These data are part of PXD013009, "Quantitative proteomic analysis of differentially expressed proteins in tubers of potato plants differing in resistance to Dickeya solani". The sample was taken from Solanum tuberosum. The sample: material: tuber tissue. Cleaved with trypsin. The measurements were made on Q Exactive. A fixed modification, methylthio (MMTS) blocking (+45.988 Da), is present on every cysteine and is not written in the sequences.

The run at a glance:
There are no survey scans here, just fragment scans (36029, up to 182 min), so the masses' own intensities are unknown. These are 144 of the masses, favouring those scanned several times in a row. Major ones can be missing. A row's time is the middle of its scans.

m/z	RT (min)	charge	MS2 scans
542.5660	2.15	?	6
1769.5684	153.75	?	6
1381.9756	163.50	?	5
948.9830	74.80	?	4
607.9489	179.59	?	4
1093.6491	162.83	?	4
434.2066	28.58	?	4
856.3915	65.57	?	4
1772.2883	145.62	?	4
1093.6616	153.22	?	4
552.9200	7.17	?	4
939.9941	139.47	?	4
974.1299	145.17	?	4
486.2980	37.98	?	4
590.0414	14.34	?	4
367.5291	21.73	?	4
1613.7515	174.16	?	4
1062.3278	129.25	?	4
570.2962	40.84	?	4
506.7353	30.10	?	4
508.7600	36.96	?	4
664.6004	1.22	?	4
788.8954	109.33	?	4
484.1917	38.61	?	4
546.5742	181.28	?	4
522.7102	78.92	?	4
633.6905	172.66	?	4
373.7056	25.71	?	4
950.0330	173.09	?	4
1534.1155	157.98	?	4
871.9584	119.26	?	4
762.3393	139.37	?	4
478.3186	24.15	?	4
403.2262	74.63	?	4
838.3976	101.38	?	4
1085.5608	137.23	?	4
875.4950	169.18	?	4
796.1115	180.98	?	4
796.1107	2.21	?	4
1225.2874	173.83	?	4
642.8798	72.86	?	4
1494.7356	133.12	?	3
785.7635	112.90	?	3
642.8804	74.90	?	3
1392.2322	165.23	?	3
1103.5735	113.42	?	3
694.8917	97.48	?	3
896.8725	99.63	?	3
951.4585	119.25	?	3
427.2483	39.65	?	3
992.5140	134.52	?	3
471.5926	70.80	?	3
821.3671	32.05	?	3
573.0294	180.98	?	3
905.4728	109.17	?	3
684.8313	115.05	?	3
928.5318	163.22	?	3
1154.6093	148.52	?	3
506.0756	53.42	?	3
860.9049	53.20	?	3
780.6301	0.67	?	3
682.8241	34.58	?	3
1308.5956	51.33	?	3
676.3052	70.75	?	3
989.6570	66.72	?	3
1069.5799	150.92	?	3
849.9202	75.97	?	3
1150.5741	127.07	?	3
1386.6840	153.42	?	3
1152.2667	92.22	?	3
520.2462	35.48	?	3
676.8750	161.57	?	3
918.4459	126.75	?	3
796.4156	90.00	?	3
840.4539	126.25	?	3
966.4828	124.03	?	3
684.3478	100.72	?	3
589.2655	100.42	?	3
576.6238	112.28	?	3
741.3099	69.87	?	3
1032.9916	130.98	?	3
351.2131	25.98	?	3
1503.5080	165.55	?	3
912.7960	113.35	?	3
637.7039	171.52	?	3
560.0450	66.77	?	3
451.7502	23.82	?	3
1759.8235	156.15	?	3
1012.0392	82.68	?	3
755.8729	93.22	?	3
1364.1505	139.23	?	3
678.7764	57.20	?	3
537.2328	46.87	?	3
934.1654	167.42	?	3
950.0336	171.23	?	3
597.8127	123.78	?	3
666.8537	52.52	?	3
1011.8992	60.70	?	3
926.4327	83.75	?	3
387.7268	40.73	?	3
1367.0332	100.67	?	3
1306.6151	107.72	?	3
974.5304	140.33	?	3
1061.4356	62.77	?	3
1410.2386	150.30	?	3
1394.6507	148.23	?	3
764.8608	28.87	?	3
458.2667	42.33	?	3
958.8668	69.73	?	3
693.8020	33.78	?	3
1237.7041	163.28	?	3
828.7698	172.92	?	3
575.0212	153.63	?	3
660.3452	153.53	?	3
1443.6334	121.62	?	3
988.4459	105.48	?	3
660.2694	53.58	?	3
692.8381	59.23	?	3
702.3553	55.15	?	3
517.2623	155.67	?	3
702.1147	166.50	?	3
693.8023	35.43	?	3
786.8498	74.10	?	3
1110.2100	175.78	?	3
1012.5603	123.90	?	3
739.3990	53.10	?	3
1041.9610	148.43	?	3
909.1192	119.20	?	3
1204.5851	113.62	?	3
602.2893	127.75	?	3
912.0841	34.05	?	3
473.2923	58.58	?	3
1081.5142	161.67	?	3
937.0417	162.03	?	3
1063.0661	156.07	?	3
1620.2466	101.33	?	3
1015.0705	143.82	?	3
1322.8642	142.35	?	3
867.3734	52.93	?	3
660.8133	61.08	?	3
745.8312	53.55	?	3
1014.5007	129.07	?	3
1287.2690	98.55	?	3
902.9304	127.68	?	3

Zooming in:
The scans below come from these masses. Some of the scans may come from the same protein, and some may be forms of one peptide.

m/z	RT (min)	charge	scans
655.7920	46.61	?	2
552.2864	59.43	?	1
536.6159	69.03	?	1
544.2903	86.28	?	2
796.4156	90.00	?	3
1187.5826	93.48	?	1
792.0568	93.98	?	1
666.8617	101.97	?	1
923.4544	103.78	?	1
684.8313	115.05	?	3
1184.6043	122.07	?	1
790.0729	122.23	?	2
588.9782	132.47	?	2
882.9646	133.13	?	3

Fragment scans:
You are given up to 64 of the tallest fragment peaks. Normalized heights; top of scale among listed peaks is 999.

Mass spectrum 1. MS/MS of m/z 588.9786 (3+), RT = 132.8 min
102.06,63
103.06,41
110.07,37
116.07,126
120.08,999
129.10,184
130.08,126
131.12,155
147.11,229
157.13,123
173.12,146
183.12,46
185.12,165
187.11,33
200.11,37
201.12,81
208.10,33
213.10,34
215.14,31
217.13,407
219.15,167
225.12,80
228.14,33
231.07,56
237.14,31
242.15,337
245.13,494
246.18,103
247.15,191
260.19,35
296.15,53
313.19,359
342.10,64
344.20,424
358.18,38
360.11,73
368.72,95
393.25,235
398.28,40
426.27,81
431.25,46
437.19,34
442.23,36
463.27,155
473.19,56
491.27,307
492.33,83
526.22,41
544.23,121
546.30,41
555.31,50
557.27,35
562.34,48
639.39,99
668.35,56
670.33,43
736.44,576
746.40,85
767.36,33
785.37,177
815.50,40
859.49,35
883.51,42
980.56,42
Candidates, best first:
  LQALEDDPFPFVFVK | 0.99
Source protein: Uncharacterized protein (KY290_018065, A0ABQ7VF71)
Ions assigned:
- imm(E), 102.06
- imm(F), 120.08
- y1-H2O, 129.10
- y1-NH3, 130.08
- y1, 147.11
- PF-CO internal, 217.13
- b2-NH3, 225.12
- b2, 242.15
- PF internal, 245.13
- y2, 246.18
- b3, 313.19
- PFV internal, 344.20
- y6++, 368.72
- y3, 393.25
- a4, 398.28
- b4, 426.27
- QALE internal, 442.23
- b5, 555.31
- y5, 639.39
- b6, 670.33
- y6, 736.44
- b7-H2O, 767.36
- b7, 785.37
- y7, 883.51
- y8, 980.56

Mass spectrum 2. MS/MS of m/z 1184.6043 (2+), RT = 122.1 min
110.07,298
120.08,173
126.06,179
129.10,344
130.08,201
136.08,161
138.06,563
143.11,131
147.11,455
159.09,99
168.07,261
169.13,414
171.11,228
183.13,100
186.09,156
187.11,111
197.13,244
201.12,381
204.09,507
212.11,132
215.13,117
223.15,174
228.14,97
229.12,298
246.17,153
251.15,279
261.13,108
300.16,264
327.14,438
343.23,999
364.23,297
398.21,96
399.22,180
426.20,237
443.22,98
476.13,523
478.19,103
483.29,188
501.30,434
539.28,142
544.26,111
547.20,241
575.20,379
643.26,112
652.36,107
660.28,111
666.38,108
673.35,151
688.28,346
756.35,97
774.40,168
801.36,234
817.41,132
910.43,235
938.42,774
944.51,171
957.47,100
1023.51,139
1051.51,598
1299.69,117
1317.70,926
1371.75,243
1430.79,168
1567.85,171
Candidates, best first:
  CPNDVLLHIPYLGLTGDGTPVK | 0.99
Source protein: Uncharacterized protein (KY290_018065, A0ABQ7VF71)
Ions assigned:
- imm(H), 110.07
- y1-H2O, 129.10
- imm(Y), 136.08
- y1, 147.11
- LG internal, 171.11
- PV internal, 197.13
- PY internal, 261.13
- y3, 343.23
- LLH internal, 364.23
- PNDV internal, 426.20
- b4, 476.13
- y5-H2O, 483.29
- y5, 501.30
- PNDVL internal, 539.28
- a5, 547.20
- b5, 575.20
- PNDVLL internal, 652.36
- a6, 660.28
- y7, 673.35
- b6, 688.28
- y8, 774.40
- b7, 801.36
- a8, 910.43
- b8, 938.42
- y10, 944.51
- a9, 1023.51
- b9, 1051.51
- y13-H2O, 1299.69
- y13, 1317.70
- y14, 1430.79
- y15, 1567.85

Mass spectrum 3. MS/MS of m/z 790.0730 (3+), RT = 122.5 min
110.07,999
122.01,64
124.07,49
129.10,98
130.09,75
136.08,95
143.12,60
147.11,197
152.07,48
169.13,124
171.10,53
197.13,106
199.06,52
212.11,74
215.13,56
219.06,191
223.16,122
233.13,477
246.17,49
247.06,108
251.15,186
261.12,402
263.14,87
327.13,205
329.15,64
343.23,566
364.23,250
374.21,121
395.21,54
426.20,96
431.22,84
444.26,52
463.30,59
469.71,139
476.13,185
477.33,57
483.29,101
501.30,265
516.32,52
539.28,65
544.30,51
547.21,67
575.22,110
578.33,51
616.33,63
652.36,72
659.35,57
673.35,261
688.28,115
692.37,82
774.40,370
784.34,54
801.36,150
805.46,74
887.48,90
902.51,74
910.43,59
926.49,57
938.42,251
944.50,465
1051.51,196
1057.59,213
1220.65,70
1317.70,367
Same neutral mass as scan 2, at another charge and at about the same time. Recurring here: scan 2's b9, y1, y3, y5, y7, y8, y10 and y13.
Candidates, best first:
  CPNDVLLHIPYLGLTGDGTPVK | 0.99
Source protein: Uncharacterized protein (KY290_018065, A0ABQ7VF71)
Ions assigned:
- imm(H), 110.07
- a1, 122.01
- y1-H2O, 129.10
- y1-NH3, 130.09
- imm(Y), 136.08
- y1, 147.11
- a2, 219.06
- LH-CO internal, 223.16
- PY-CO internal, 233.13
- b2, 247.06
- LH internal, 251.15
- PY internal, 261.12
- y3, 343.23
- LLH internal, 364.23
- IPY internal, 374.21
- PNDV internal, 426.20
- VLLH internal, 463.30
- b8++, 469.71
- y5, 501.30
- PNDVL internal, 539.28
- y6, 616.33
- PNDVLL internal, 652.36
- y7, 673.35
- b6, 688.28
- y8, 774.40
- b7-NH3, 784.34
- b7, 801.36
- y9, 887.48
- a8, 910.43
- y10-H2O, 926.49
- b8, 938.42
- y10, 944.50
- b9, 1051.51
- y11, 1057.59
- y12, 1220.65
- y13, 1317.70

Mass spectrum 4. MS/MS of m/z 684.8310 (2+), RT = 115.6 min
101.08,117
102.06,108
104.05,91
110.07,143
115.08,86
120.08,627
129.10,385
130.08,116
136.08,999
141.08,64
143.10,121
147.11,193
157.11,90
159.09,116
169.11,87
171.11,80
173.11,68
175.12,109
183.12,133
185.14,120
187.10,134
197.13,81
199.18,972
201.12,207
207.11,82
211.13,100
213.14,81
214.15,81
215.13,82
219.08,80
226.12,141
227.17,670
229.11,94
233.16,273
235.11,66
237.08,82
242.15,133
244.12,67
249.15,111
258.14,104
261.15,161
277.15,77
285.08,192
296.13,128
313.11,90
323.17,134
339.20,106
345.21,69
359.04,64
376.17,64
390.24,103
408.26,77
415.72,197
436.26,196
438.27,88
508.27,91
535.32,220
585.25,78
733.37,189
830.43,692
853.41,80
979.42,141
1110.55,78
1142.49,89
Candidates, best first:
  LLYCPPQLVCK | 0.90
Source protein: Uncharacterized protein (KY290_018065, A0ABQ7VF71)
Ions assigned:
- imm(Y), 136.08
- a2, 199.18
- b2, 227.17
- PPQ internal, 323.17
- PQL internal, 339.20
- b3, 390.24
- y7++, 415.72
- PPQL internal, 436.26
- PQLV internal, 438.27
- PPQLV internal, 535.32
- y6, 733.37
- y7, 830.43
- y8, 979.42
- y9, 1142.49

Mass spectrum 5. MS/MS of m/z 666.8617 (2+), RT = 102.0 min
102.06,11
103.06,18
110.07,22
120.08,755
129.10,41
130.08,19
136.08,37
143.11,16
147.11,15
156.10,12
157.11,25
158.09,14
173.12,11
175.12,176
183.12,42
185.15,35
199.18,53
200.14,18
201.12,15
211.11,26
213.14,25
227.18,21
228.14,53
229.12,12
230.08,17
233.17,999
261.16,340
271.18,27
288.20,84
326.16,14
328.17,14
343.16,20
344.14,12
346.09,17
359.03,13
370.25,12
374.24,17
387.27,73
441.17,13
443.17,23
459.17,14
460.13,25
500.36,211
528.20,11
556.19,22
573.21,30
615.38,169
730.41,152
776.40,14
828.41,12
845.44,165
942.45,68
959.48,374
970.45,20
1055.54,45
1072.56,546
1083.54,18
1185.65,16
Candidates, best first:
  FILNDDDLVLR | 0.99
Source protein: Uncharacterized protein (KY290_018065, A0ABQ7VF71)
Ions assigned:
- imm(F), 120.08
- y1-H2O, 157.11
- y1, 175.12
- IL internal, 227.18
- DL internal, 229.12
- ND internal, 230.08
- a2, 233.17
- b2, 261.16
- y2-NH3, 271.18
- y2, 288.20
- LND internal, 343.16
- DDD internal, 346.09
- y3-NH3, 370.25
- b3, 374.24
- y3, 387.27
- DDDL internal, 459.17
- NDDD internal, 460.13
- y4, 500.36
- y5, 615.38
- y6, 730.41
- y7-NH3, 828.41
- y7, 845.44
- y8-NH3, 942.45
- y8, 959.48
- y9-NH3, 1055.54
- y9, 1072.56
- y10, 1185.65

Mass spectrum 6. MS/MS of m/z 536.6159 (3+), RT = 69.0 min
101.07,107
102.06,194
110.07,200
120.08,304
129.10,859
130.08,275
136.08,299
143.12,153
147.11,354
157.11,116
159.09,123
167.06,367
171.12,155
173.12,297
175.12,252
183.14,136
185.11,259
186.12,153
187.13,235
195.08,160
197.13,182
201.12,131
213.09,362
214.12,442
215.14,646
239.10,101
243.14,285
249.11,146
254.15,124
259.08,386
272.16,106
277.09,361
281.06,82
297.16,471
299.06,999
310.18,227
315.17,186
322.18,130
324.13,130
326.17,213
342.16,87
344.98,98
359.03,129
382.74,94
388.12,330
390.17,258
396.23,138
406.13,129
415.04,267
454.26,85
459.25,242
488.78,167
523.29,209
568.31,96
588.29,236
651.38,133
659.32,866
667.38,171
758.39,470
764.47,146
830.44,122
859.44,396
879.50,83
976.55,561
Candidates, best first:
  IEM[+15.9949]ELPDLKNVYK | 0.99
Source protein: Uncharacterized protein (KY290_018065, A0ABQ7VF71)
Ions assigned:
- imm(E), 102.06
- y1-H2O, 129.10
- imm(Y), 136.08
- y1, 147.11
- a2, 215.14
- b2, 243.14
- y2, 310.18
- b3-CH4SO, 326.17
- y6++, 382.74
- EM[+15.9949]E-H2O internal, 388.12
- b3, 390.17
- EM[+15.9949]E internal, 406.13
- PDLK internal, 454.26
- y8++, 488.78
- y4, 523.29
- PDLKN internal, 568.31
- y5, 651.38
- PDLKNV internal, 667.38
- y6, 764.47
- y7, 879.50
- y8, 976.55

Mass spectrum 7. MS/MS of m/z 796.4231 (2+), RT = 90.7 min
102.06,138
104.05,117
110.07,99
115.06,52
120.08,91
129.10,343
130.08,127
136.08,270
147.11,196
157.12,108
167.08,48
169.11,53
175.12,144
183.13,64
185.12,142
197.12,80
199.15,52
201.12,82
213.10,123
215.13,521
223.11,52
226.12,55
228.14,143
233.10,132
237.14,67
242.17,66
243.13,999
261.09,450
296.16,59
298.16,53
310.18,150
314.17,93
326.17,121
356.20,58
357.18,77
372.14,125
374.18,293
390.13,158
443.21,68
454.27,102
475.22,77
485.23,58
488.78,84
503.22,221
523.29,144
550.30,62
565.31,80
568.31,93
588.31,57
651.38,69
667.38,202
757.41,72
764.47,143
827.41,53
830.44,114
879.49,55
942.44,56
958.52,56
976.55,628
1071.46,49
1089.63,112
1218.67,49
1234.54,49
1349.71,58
Compared with scan 6, this peptide measures about 15.99 Da lighter. Recurring here: scan 6's y1, y2, y4, y5, y6, y7, y8 and y8++. Moved by the same mass: scan 6's b3 to 374.18.
Candidates, best first:
  IEMELPDLKNVYK | 0.99
Source protein: Uncharacterized protein (KY290_018065, A0ABQ7VF71)
Ions assigned:
- imm(E), 102.06
- imm(M), 104.05
- y1-H2O, 129.10
- imm(Y), 136.08
- y1, 147.11
- EM internal, 261.09
- y2, 310.18
- LPD internal, 326.17
- b3, 374.18
- EME internal, 390.13
- PDLK internal, 454.27
- a4, 475.22
- y8++, 488.78
- b4, 503.22
- y4, 523.29
- PDLKN internal, 568.31
- y5, 651.38
- PDLKNV internal, 667.38
- y6, 764.47
- y7, 879.49
- y8, 976.55
- y9, 1089.63
- y10, 1218.67
- y11, 1349.71

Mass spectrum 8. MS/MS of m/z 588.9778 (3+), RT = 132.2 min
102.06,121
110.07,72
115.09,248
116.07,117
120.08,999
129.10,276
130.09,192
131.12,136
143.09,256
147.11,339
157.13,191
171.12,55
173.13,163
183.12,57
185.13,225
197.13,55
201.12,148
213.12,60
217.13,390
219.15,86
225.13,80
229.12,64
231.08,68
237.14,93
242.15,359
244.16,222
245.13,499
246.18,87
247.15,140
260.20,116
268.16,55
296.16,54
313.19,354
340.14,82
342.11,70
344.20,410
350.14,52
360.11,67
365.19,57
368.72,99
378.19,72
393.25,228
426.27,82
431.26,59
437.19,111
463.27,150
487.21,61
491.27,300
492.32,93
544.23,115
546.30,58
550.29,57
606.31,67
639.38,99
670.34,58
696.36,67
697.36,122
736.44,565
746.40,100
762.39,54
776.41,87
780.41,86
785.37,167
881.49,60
Same precursor as scan 1. Shared peaks include scan 1's b6, b7, y1, y2, y3, y5, y6 and y6++.
Candidates, best first:
  LQALEDDPFPFVFVK | 0.99
Source protein: Uncharacterized protein (KY290_018065, A0ABQ7VF71)
Ions assigned:
- imm(F), 120.08
- y1-H2O, 129.10
- y1-NH3, 130.09
- y1, 147.11
- y3++, 197.13
- b2-NH3, 225.13
- b2, 242.15
- y2, 246.18
- b3-NH3, 296.16
- b3, 313.19
- PFV internal, 344.20
- y6++, 368.72
- y3, 393.25
- b4, 426.27
- y4, 492.32
- y5, 639.38
- b6, 670.34
- y6, 736.44
- y13++, 762.39
- b7, 785.37

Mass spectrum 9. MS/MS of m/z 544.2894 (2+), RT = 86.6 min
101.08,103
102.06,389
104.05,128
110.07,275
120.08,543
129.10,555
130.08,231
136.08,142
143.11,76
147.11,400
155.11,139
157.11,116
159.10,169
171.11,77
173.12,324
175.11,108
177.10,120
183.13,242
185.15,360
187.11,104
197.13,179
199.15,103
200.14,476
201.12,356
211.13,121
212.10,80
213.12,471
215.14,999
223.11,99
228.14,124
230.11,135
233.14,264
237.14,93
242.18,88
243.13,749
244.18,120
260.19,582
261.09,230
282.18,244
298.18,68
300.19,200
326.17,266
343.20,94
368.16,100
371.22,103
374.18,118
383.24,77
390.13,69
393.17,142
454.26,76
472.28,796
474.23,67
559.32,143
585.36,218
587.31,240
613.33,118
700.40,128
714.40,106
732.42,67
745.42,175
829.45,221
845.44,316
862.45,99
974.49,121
Against scan 7, the neutral mass is about 504.27 Da lighter. The peaks in common include that scan's b3. Shifted by that mass: scan 7's y6 to 260.19 (y2 here), y8 to 472.28 (y4 here), y9 to 585.36 (y5 here), y10 to 714.40 (y6 here), y11 to 845.44 (y7 here).
Candidates, best first:
  IEMELPDLK | 0.99
Source protein: Uncharacterized protein (KY290_018065, A0ABQ7VF71)
Ions assigned:
- imm(E), 102.06
- imm(M), 104.05
- a2, 215.14
- b2, 243.13
- y2, 260.19
- LPD internal, 326.17
- b3, 374.18
- EME internal, 390.13
- y4-H2O, 454.26
- y4, 472.28
- y5, 585.36
- y6, 714.40
- y7, 845.44
- y8, 974.49

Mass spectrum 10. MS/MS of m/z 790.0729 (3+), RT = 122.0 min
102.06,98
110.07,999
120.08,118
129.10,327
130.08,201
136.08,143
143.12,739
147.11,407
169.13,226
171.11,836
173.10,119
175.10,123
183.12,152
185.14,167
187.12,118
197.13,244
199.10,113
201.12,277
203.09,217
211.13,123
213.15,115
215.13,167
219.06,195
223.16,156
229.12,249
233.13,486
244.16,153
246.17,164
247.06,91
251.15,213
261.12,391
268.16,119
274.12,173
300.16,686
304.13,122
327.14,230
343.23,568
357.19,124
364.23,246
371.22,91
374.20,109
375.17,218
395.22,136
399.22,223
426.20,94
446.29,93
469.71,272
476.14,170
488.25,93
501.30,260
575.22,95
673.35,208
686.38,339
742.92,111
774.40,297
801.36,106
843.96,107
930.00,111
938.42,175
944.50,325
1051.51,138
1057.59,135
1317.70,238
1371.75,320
Same precursor as scan 3. Shared peaks include scan 3's y1, y3, y5, y7, y8, y10, y11 and y13.
Candidates, best first:
  CPNDVLLHIPYLGLTGDGTPVK | 0.99
Source protein: Uncharacterized protein (KY290_018065, A0ABQ7VF71)
Ions assigned:
- imm(H), 110.07
- imm(Y), 136.08
- y1, 147.11
- a2, 219.06
- b2, 247.06
- y6-NH3++, 300.16
- y3, 343.23
- LLH internal, 364.23
- IPY internal, 374.20
- PNDV internal, 426.20
- b8++, 469.71
- y5, 501.30
- y7, 673.35
- y8, 774.40
- b7, 801.36
- b8, 938.42
- y10, 944.50
- b9, 1051.51
- y11, 1057.59
- y13, 1317.70

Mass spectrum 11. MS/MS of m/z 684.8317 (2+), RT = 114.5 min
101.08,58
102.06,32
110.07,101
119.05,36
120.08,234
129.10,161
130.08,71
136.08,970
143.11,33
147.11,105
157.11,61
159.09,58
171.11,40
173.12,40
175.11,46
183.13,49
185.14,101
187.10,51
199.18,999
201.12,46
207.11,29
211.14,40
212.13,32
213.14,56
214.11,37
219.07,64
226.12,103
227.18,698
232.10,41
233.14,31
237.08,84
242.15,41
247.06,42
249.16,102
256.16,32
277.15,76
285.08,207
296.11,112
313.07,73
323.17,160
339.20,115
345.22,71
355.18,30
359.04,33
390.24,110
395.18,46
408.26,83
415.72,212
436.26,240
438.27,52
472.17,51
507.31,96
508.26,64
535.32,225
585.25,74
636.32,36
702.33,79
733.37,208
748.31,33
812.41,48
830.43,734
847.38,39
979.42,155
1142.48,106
Same precursor as scan 4. Shared peaks include scan 4's b2, b3, y6, y7, y7++, y8 and y9.
Candidates, best first:
  LLYCPPQLVCK | 0.99
Source protein: Uncharacterized protein (KY290_018065, A0ABQ7VF71)
Ions assigned:
- imm(Y), 136.08
- y1, 147.11
- a2, 199.18
- PQ internal, 226.12
- b2, 227.18
- QL internal, 242.15
- y2, 296.11
- PPQ internal, 323.17
- PQL internal, 339.20
- b3, 390.24
- y3, 395.18
- y7++, 415.72
- PPQL internal, 436.26
- PQLV internal, 438.27
- CPPQ internal, 472.17
- y4, 508.26
- PPQLV internal, 535.32
- y5, 636.32
- y6, 733.37
- y7, 830.43
- y8, 979.42
- y9, 1142.48

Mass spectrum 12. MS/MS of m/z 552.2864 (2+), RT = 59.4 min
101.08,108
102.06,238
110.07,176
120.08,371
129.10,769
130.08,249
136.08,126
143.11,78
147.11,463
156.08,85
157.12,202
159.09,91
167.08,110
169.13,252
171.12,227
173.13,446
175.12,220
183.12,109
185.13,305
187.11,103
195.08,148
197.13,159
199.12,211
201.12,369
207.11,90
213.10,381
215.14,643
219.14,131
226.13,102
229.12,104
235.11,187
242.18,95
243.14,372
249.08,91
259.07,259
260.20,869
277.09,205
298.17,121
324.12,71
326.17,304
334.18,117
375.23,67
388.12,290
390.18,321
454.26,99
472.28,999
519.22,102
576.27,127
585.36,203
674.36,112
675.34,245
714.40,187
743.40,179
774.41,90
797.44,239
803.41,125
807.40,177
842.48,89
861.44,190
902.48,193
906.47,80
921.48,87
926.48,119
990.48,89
Compared with scan 9, the neutral mass is about 15.99 Da heavier. Shared peaks include that scan's b2, y2, y4, y5 and y6. Shifted by that mass: scan 9's y7 to 861.44, y8 to 990.48.
Candidates, best first:
  IEM[+15.9949]ELPDLK | 0.99
Source protein: Uncharacterized protein (KY290_018065, A0ABQ7VF71)
Ions assigned:
- imm(E), 102.06
- y1-H2O, 129.10
- y1, 147.11
- a2, 215.14
- b2, 243.14
- y2, 260.20
- b3-CH4SO, 326.17
- y3, 375.23
- y4-H2O, 454.26
- y4, 472.28
- y5, 585.36
- y6, 714.40
- y7-CH4SO, 797.44
- y7, 861.44
- y8-CH4SO, 926.48
- y8, 990.48

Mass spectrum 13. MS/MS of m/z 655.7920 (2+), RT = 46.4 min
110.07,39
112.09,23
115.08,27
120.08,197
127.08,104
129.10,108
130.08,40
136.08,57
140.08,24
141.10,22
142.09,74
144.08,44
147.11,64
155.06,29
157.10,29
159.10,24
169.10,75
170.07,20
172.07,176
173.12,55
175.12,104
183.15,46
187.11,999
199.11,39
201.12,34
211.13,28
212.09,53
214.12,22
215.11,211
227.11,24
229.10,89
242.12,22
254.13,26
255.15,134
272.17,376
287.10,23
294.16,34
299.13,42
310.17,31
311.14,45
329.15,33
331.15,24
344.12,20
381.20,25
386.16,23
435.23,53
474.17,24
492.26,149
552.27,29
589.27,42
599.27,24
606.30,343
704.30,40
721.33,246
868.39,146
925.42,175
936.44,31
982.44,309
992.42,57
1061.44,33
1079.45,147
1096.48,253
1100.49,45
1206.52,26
Candidates, best first:
  DVNGGFDNGYPR | 0.99
Source protein: Uncharacterized protein (KY290_018065, A0ABQ7VF71)
Ions assigned:
- imm(R-NH3), 112.09
- imm(F), 120.08
- imm(Y), 136.08
- NG-CO internal, 144.08
- NG internal, 172.07
- y1, 175.12
- a2, 187.11
- VN internal, 214.12
- b2, 215.11
- y2-NH3, 255.15
- y2, 272.17
- DNG internal, 287.10
- b3, 329.15
- b4, 386.16
- y3, 435.23
- y4, 492.26
- y5-NH3, 589.27
- y5, 606.30
- y6-NH3, 704.30
- y6, 721.33
- y7, 868.39
- y8, 925.42
- y9, 982.44
- y10-NH3, 1079.45
- y10, 1096.48

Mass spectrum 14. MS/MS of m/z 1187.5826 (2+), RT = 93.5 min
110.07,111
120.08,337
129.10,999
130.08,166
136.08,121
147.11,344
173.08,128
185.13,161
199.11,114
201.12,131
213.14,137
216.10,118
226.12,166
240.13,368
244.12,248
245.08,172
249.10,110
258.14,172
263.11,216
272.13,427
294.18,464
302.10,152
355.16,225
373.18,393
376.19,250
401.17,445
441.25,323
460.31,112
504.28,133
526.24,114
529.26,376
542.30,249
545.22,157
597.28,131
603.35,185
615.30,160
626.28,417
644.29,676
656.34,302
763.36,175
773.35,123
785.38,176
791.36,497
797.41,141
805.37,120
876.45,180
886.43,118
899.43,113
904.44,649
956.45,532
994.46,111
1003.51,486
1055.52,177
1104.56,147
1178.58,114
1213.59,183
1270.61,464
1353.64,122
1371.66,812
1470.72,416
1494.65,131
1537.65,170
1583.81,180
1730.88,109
Candidates, best first:
  VGDEKDFLVTGGTVGNENTFFK | 0.99
Source protein: Uncharacterized protein (KY290_018065, A0ABQ7VF71)
Ions assigned:
- imm(F), 120.08
- a2, 129.10
- y1, 147.11
- NT internal, 216.10
- EK-H2O internal, 240.13
- DE internal, 245.08
- EK internal, 258.14
- b3, 272.13
- y2, 294.18
- GDE internal, 302.10
- a4, 373.18
- DFL internal, 376.19
- b4, 401.17
- y3, 441.25
- b5, 529.26
- y4, 542.30
- b6-H2O, 626.28
- b6, 644.29
- y5, 656.34
- a7, 763.36
- b7-H2O, 773.35
- y6, 785.38
- b7, 791.36
- a8, 876.45
- b8-H2O, 886.43
- y7, 899.43
- b8, 904.44
- y8, 956.45
- b9, 1003.51
- y9, 1055.52
- b10, 1104.56
- prec-H2O++, 1178.58
- y11, 1213.59
- y12, 1270.61
- y13-H2O, 1353.64
- y13, 1371.66
- y14, 1470.72
- y15, 1583.81
- y16, 1730.88

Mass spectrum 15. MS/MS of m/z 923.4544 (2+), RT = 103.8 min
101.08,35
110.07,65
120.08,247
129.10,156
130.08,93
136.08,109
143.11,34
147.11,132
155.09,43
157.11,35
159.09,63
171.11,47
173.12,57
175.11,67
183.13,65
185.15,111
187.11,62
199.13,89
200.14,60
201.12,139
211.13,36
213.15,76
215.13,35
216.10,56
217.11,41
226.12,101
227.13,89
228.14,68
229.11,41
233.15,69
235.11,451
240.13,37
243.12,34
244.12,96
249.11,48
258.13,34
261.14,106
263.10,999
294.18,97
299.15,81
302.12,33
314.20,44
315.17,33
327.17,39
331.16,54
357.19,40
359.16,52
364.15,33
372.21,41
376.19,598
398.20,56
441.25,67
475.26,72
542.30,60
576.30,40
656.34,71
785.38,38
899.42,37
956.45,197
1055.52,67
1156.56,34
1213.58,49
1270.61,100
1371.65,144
Relative to scan 14, this peptide measures about 528.26 Da lighter. Shared peaks include scan 14's y5, y6, y7, y8, y9, y11, y12 and y13. Moved by the same mass: scan 14's b7 to 263.10 (b2 here), b8 to 376.19 (b3 here), b9 to 475.26 (b4 here), b10 to 576.30 (b5 here).
Candidates, best first:
  DFLVTGGTVGNENTFFK | 0.99
Source protein: Uncharacterized protein (KY290_018065, A0ABQ7VF71)
Ions assigned:
- imm(F), 120.08
- VT internal, 201.12
- a2, 235.11
- b2, 263.10
- y2, 294.18
- b3, 376.19
- y3, 441.25
- b4, 475.26
- y4, 542.30
- b5, 576.30
- y5, 656.34
- y6, 785.38
- y7, 899.42
- y8, 956.45
- y9, 1055.52
- y10, 1156.56
- y11, 1213.58
- y12, 1270.61
- y13, 1371.65

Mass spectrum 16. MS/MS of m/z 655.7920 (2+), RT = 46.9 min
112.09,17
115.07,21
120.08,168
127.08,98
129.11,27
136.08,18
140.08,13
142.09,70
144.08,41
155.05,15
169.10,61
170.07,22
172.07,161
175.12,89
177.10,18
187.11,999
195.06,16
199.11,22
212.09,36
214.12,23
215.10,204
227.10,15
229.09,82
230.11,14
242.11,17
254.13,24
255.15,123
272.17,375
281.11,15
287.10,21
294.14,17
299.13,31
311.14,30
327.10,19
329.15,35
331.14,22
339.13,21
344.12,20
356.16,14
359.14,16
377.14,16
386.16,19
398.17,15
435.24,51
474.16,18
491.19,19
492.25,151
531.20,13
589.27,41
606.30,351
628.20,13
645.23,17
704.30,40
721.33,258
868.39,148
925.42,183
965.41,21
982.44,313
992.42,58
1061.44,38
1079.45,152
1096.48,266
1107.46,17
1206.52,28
The same precursor as scan 13. Recurring here: that scan's y3, y4, y5, y6, y7, y8, y9 and y10.
Candidates, best first:
  DVNGGFDNGYPR | 0.99
Source protein: Uncharacterized protein (KY290_018065, A0ABQ7VF71)
Ions assigned:
- imm(R-NH3), 112.09
- imm(F), 120.08
- imm(Y), 136.08
- NG-CO internal, 144.08
- NG internal, 172.07
- y1, 175.12
- a2, 187.11
- VN internal, 214.12
- b2, 215.10
- NGG internal, 229.09
- y2-NH3, 255.15
- y2, 272.17
- DNG internal, 287.10
- b3-H2O, 311.14
- b3, 329.15
- FDN internal, 377.14
- b4, 386.16
- y3, 435.24
- y4, 492.25
- y5-NH3, 589.27
- y5, 606.30
- y6-NH3, 704.30
- y6, 721.33
- y7, 868.39
- y8, 925.42
- y9-NH3, 965.41
- y9, 982.44
- y10-NH3, 1079.45
- y10, 1096.48

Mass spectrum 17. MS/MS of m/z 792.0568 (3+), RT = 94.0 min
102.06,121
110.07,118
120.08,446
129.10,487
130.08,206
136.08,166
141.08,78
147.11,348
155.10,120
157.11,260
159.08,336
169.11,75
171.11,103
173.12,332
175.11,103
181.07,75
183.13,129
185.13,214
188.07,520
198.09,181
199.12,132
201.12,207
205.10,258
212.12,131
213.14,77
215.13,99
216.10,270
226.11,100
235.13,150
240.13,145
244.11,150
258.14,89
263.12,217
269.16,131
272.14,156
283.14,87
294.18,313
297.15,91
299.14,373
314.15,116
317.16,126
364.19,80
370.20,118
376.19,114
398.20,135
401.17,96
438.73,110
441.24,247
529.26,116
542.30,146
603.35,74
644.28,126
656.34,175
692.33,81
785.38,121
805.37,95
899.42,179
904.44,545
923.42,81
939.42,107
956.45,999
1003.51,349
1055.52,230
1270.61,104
Same neutral mass as scan 14, at another charge. Shared peaks include that scan's y2, y4, y5, y6, y7, y8, y9 and y12.
Candidates, best first:
  VGDEKDFLVTGGTVGNENTFFK | 0.99
Source protein: Uncharacterized protein (KY290_018065, A0ABQ7VF71)
Ions assigned:
- imm(E), 102.06
- imm(F), 120.08
- a2, 129.10
- y1, 147.11
- VT internal, 201.12
- NT internal, 216.10
- y2, 294.18
- DFL internal, 376.19
- b4, 401.17
- b5, 529.26
- y4, 542.30
- b6, 644.28
- y5, 656.34
- y6, 785.38
- y7, 899.42
- b8, 904.44
- y8-NH3, 939.42
- y8, 956.45
- b9, 1003.51
- y9, 1055.52
- y12, 1270.61

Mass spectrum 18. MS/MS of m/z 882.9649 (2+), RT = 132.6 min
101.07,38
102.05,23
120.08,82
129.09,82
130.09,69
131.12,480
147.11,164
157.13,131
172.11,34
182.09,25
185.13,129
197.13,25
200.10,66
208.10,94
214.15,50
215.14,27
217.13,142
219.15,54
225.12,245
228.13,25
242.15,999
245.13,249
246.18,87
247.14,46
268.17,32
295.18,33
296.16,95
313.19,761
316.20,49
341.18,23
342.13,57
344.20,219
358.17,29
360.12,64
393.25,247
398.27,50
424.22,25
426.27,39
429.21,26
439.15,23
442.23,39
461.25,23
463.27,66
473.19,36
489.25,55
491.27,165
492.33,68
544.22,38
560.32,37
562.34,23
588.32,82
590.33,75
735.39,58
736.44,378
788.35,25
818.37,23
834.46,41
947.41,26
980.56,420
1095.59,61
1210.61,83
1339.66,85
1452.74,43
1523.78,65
The same neutral mass as scan 1, at another charge and at about the same time. The peaks in common include that scan's b2, b3, y1, y2, y3, y6 and y8.
Candidates, best first:
  LQALEDDPFPFVFVK | 0.99
Source protein: Uncharacterized protein (KY290_018065, A0ABQ7VF71)
Ions assigned:
- imm(Q), 101.07
- imm(E), 102.05
- imm(F), 120.08
- y1-NH3, 130.09
- y1, 147.11
- AL-CO internal, 157.13
- QA-CO internal, 172.11
- AL internal, 185.13
- QA internal, 200.10
- a2, 214.15
- PF-CO internal, 217.13
- FV-CO internal, 219.15
- b2-NH3, 225.12
- b2, 242.15
- PF internal, 245.13
- y2, 246.18
- FV internal, 247.14
- b3-H2O, 295.18
- b3-NH3, 296.16
- b3, 313.19
- PFV internal, 344.20
- y3, 393.25
- QALE internal, 442.23
- LEDD internal, 473.19
- PFPF internal, 489.25
- PFPFV internal, 588.32
- PFVFV internal, 590.33
- PFPFVF internal, 735.39
- y6, 736.44
- y8, 980.56
- y9, 1095.59
- y10, 1210.61
- y11, 1339.66
- y12, 1452.74
- y13, 1523.78

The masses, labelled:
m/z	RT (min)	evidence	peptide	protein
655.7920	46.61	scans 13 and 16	DVNGGFDNGYPR	Uncharacterized protein (A0ABQ7VF71)
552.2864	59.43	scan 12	IEM[+15.9949]ELPDLK	Uncharacterized protein (A0ABQ7VF71)
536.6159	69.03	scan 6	IEM[+15.9949]ELPDLKNVYK	Uncharacterized protein (A0ABQ7VF71)
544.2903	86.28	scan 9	IEMELPDLK	Uncharacterized protein (A0ABQ7VF71)
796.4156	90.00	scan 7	IEMELPDLKNVYK	Uncharacterized protein (A0ABQ7VF71)
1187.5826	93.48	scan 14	VGDEKDFLVTGGTVGNENTFFK	Uncharacterized protein (A0ABQ7VF71)
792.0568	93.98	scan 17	VGDEKDFLVTGGTVGNENTFFK	Uncharacterized protein (A0ABQ7VF71)
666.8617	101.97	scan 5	FILNDDDLVLR	Uncharacterized protein (A0ABQ7VF71)
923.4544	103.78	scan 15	DFLVTGGTVGNENTFFK	Uncharacterized protein (A0ABQ7VF71)
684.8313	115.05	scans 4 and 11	LLYCPPQLVCK	Uncharacterized protein (A0ABQ7VF71)
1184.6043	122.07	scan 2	CPNDVLLHIPYLGLTGDGTPVK	Uncharacterized protein (A0ABQ7VF71)
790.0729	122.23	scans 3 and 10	CPNDVLLHIPYLGLTGDGTPVK	Uncharacterized protein (A0ABQ7VF71)
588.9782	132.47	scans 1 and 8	LQALEDDPFPFVFVK	Uncharacterized protein (A0ABQ7VF71)
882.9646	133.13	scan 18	LQALEDDPFPFVFVK	Uncharacterized protein (A0ABQ7VF71)

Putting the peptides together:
- Scans 1, 2, 3, 4, 5, 6, 7, 8, 9, 10, 11, 12, 13, 14, 15, 16, 17 and 18: 9 peptides of Uncharacterized protein (KY290_018065, A0ABQ7VF71). These scans cover residues 84-116, 142-163 and 167-217 of its 221 residues.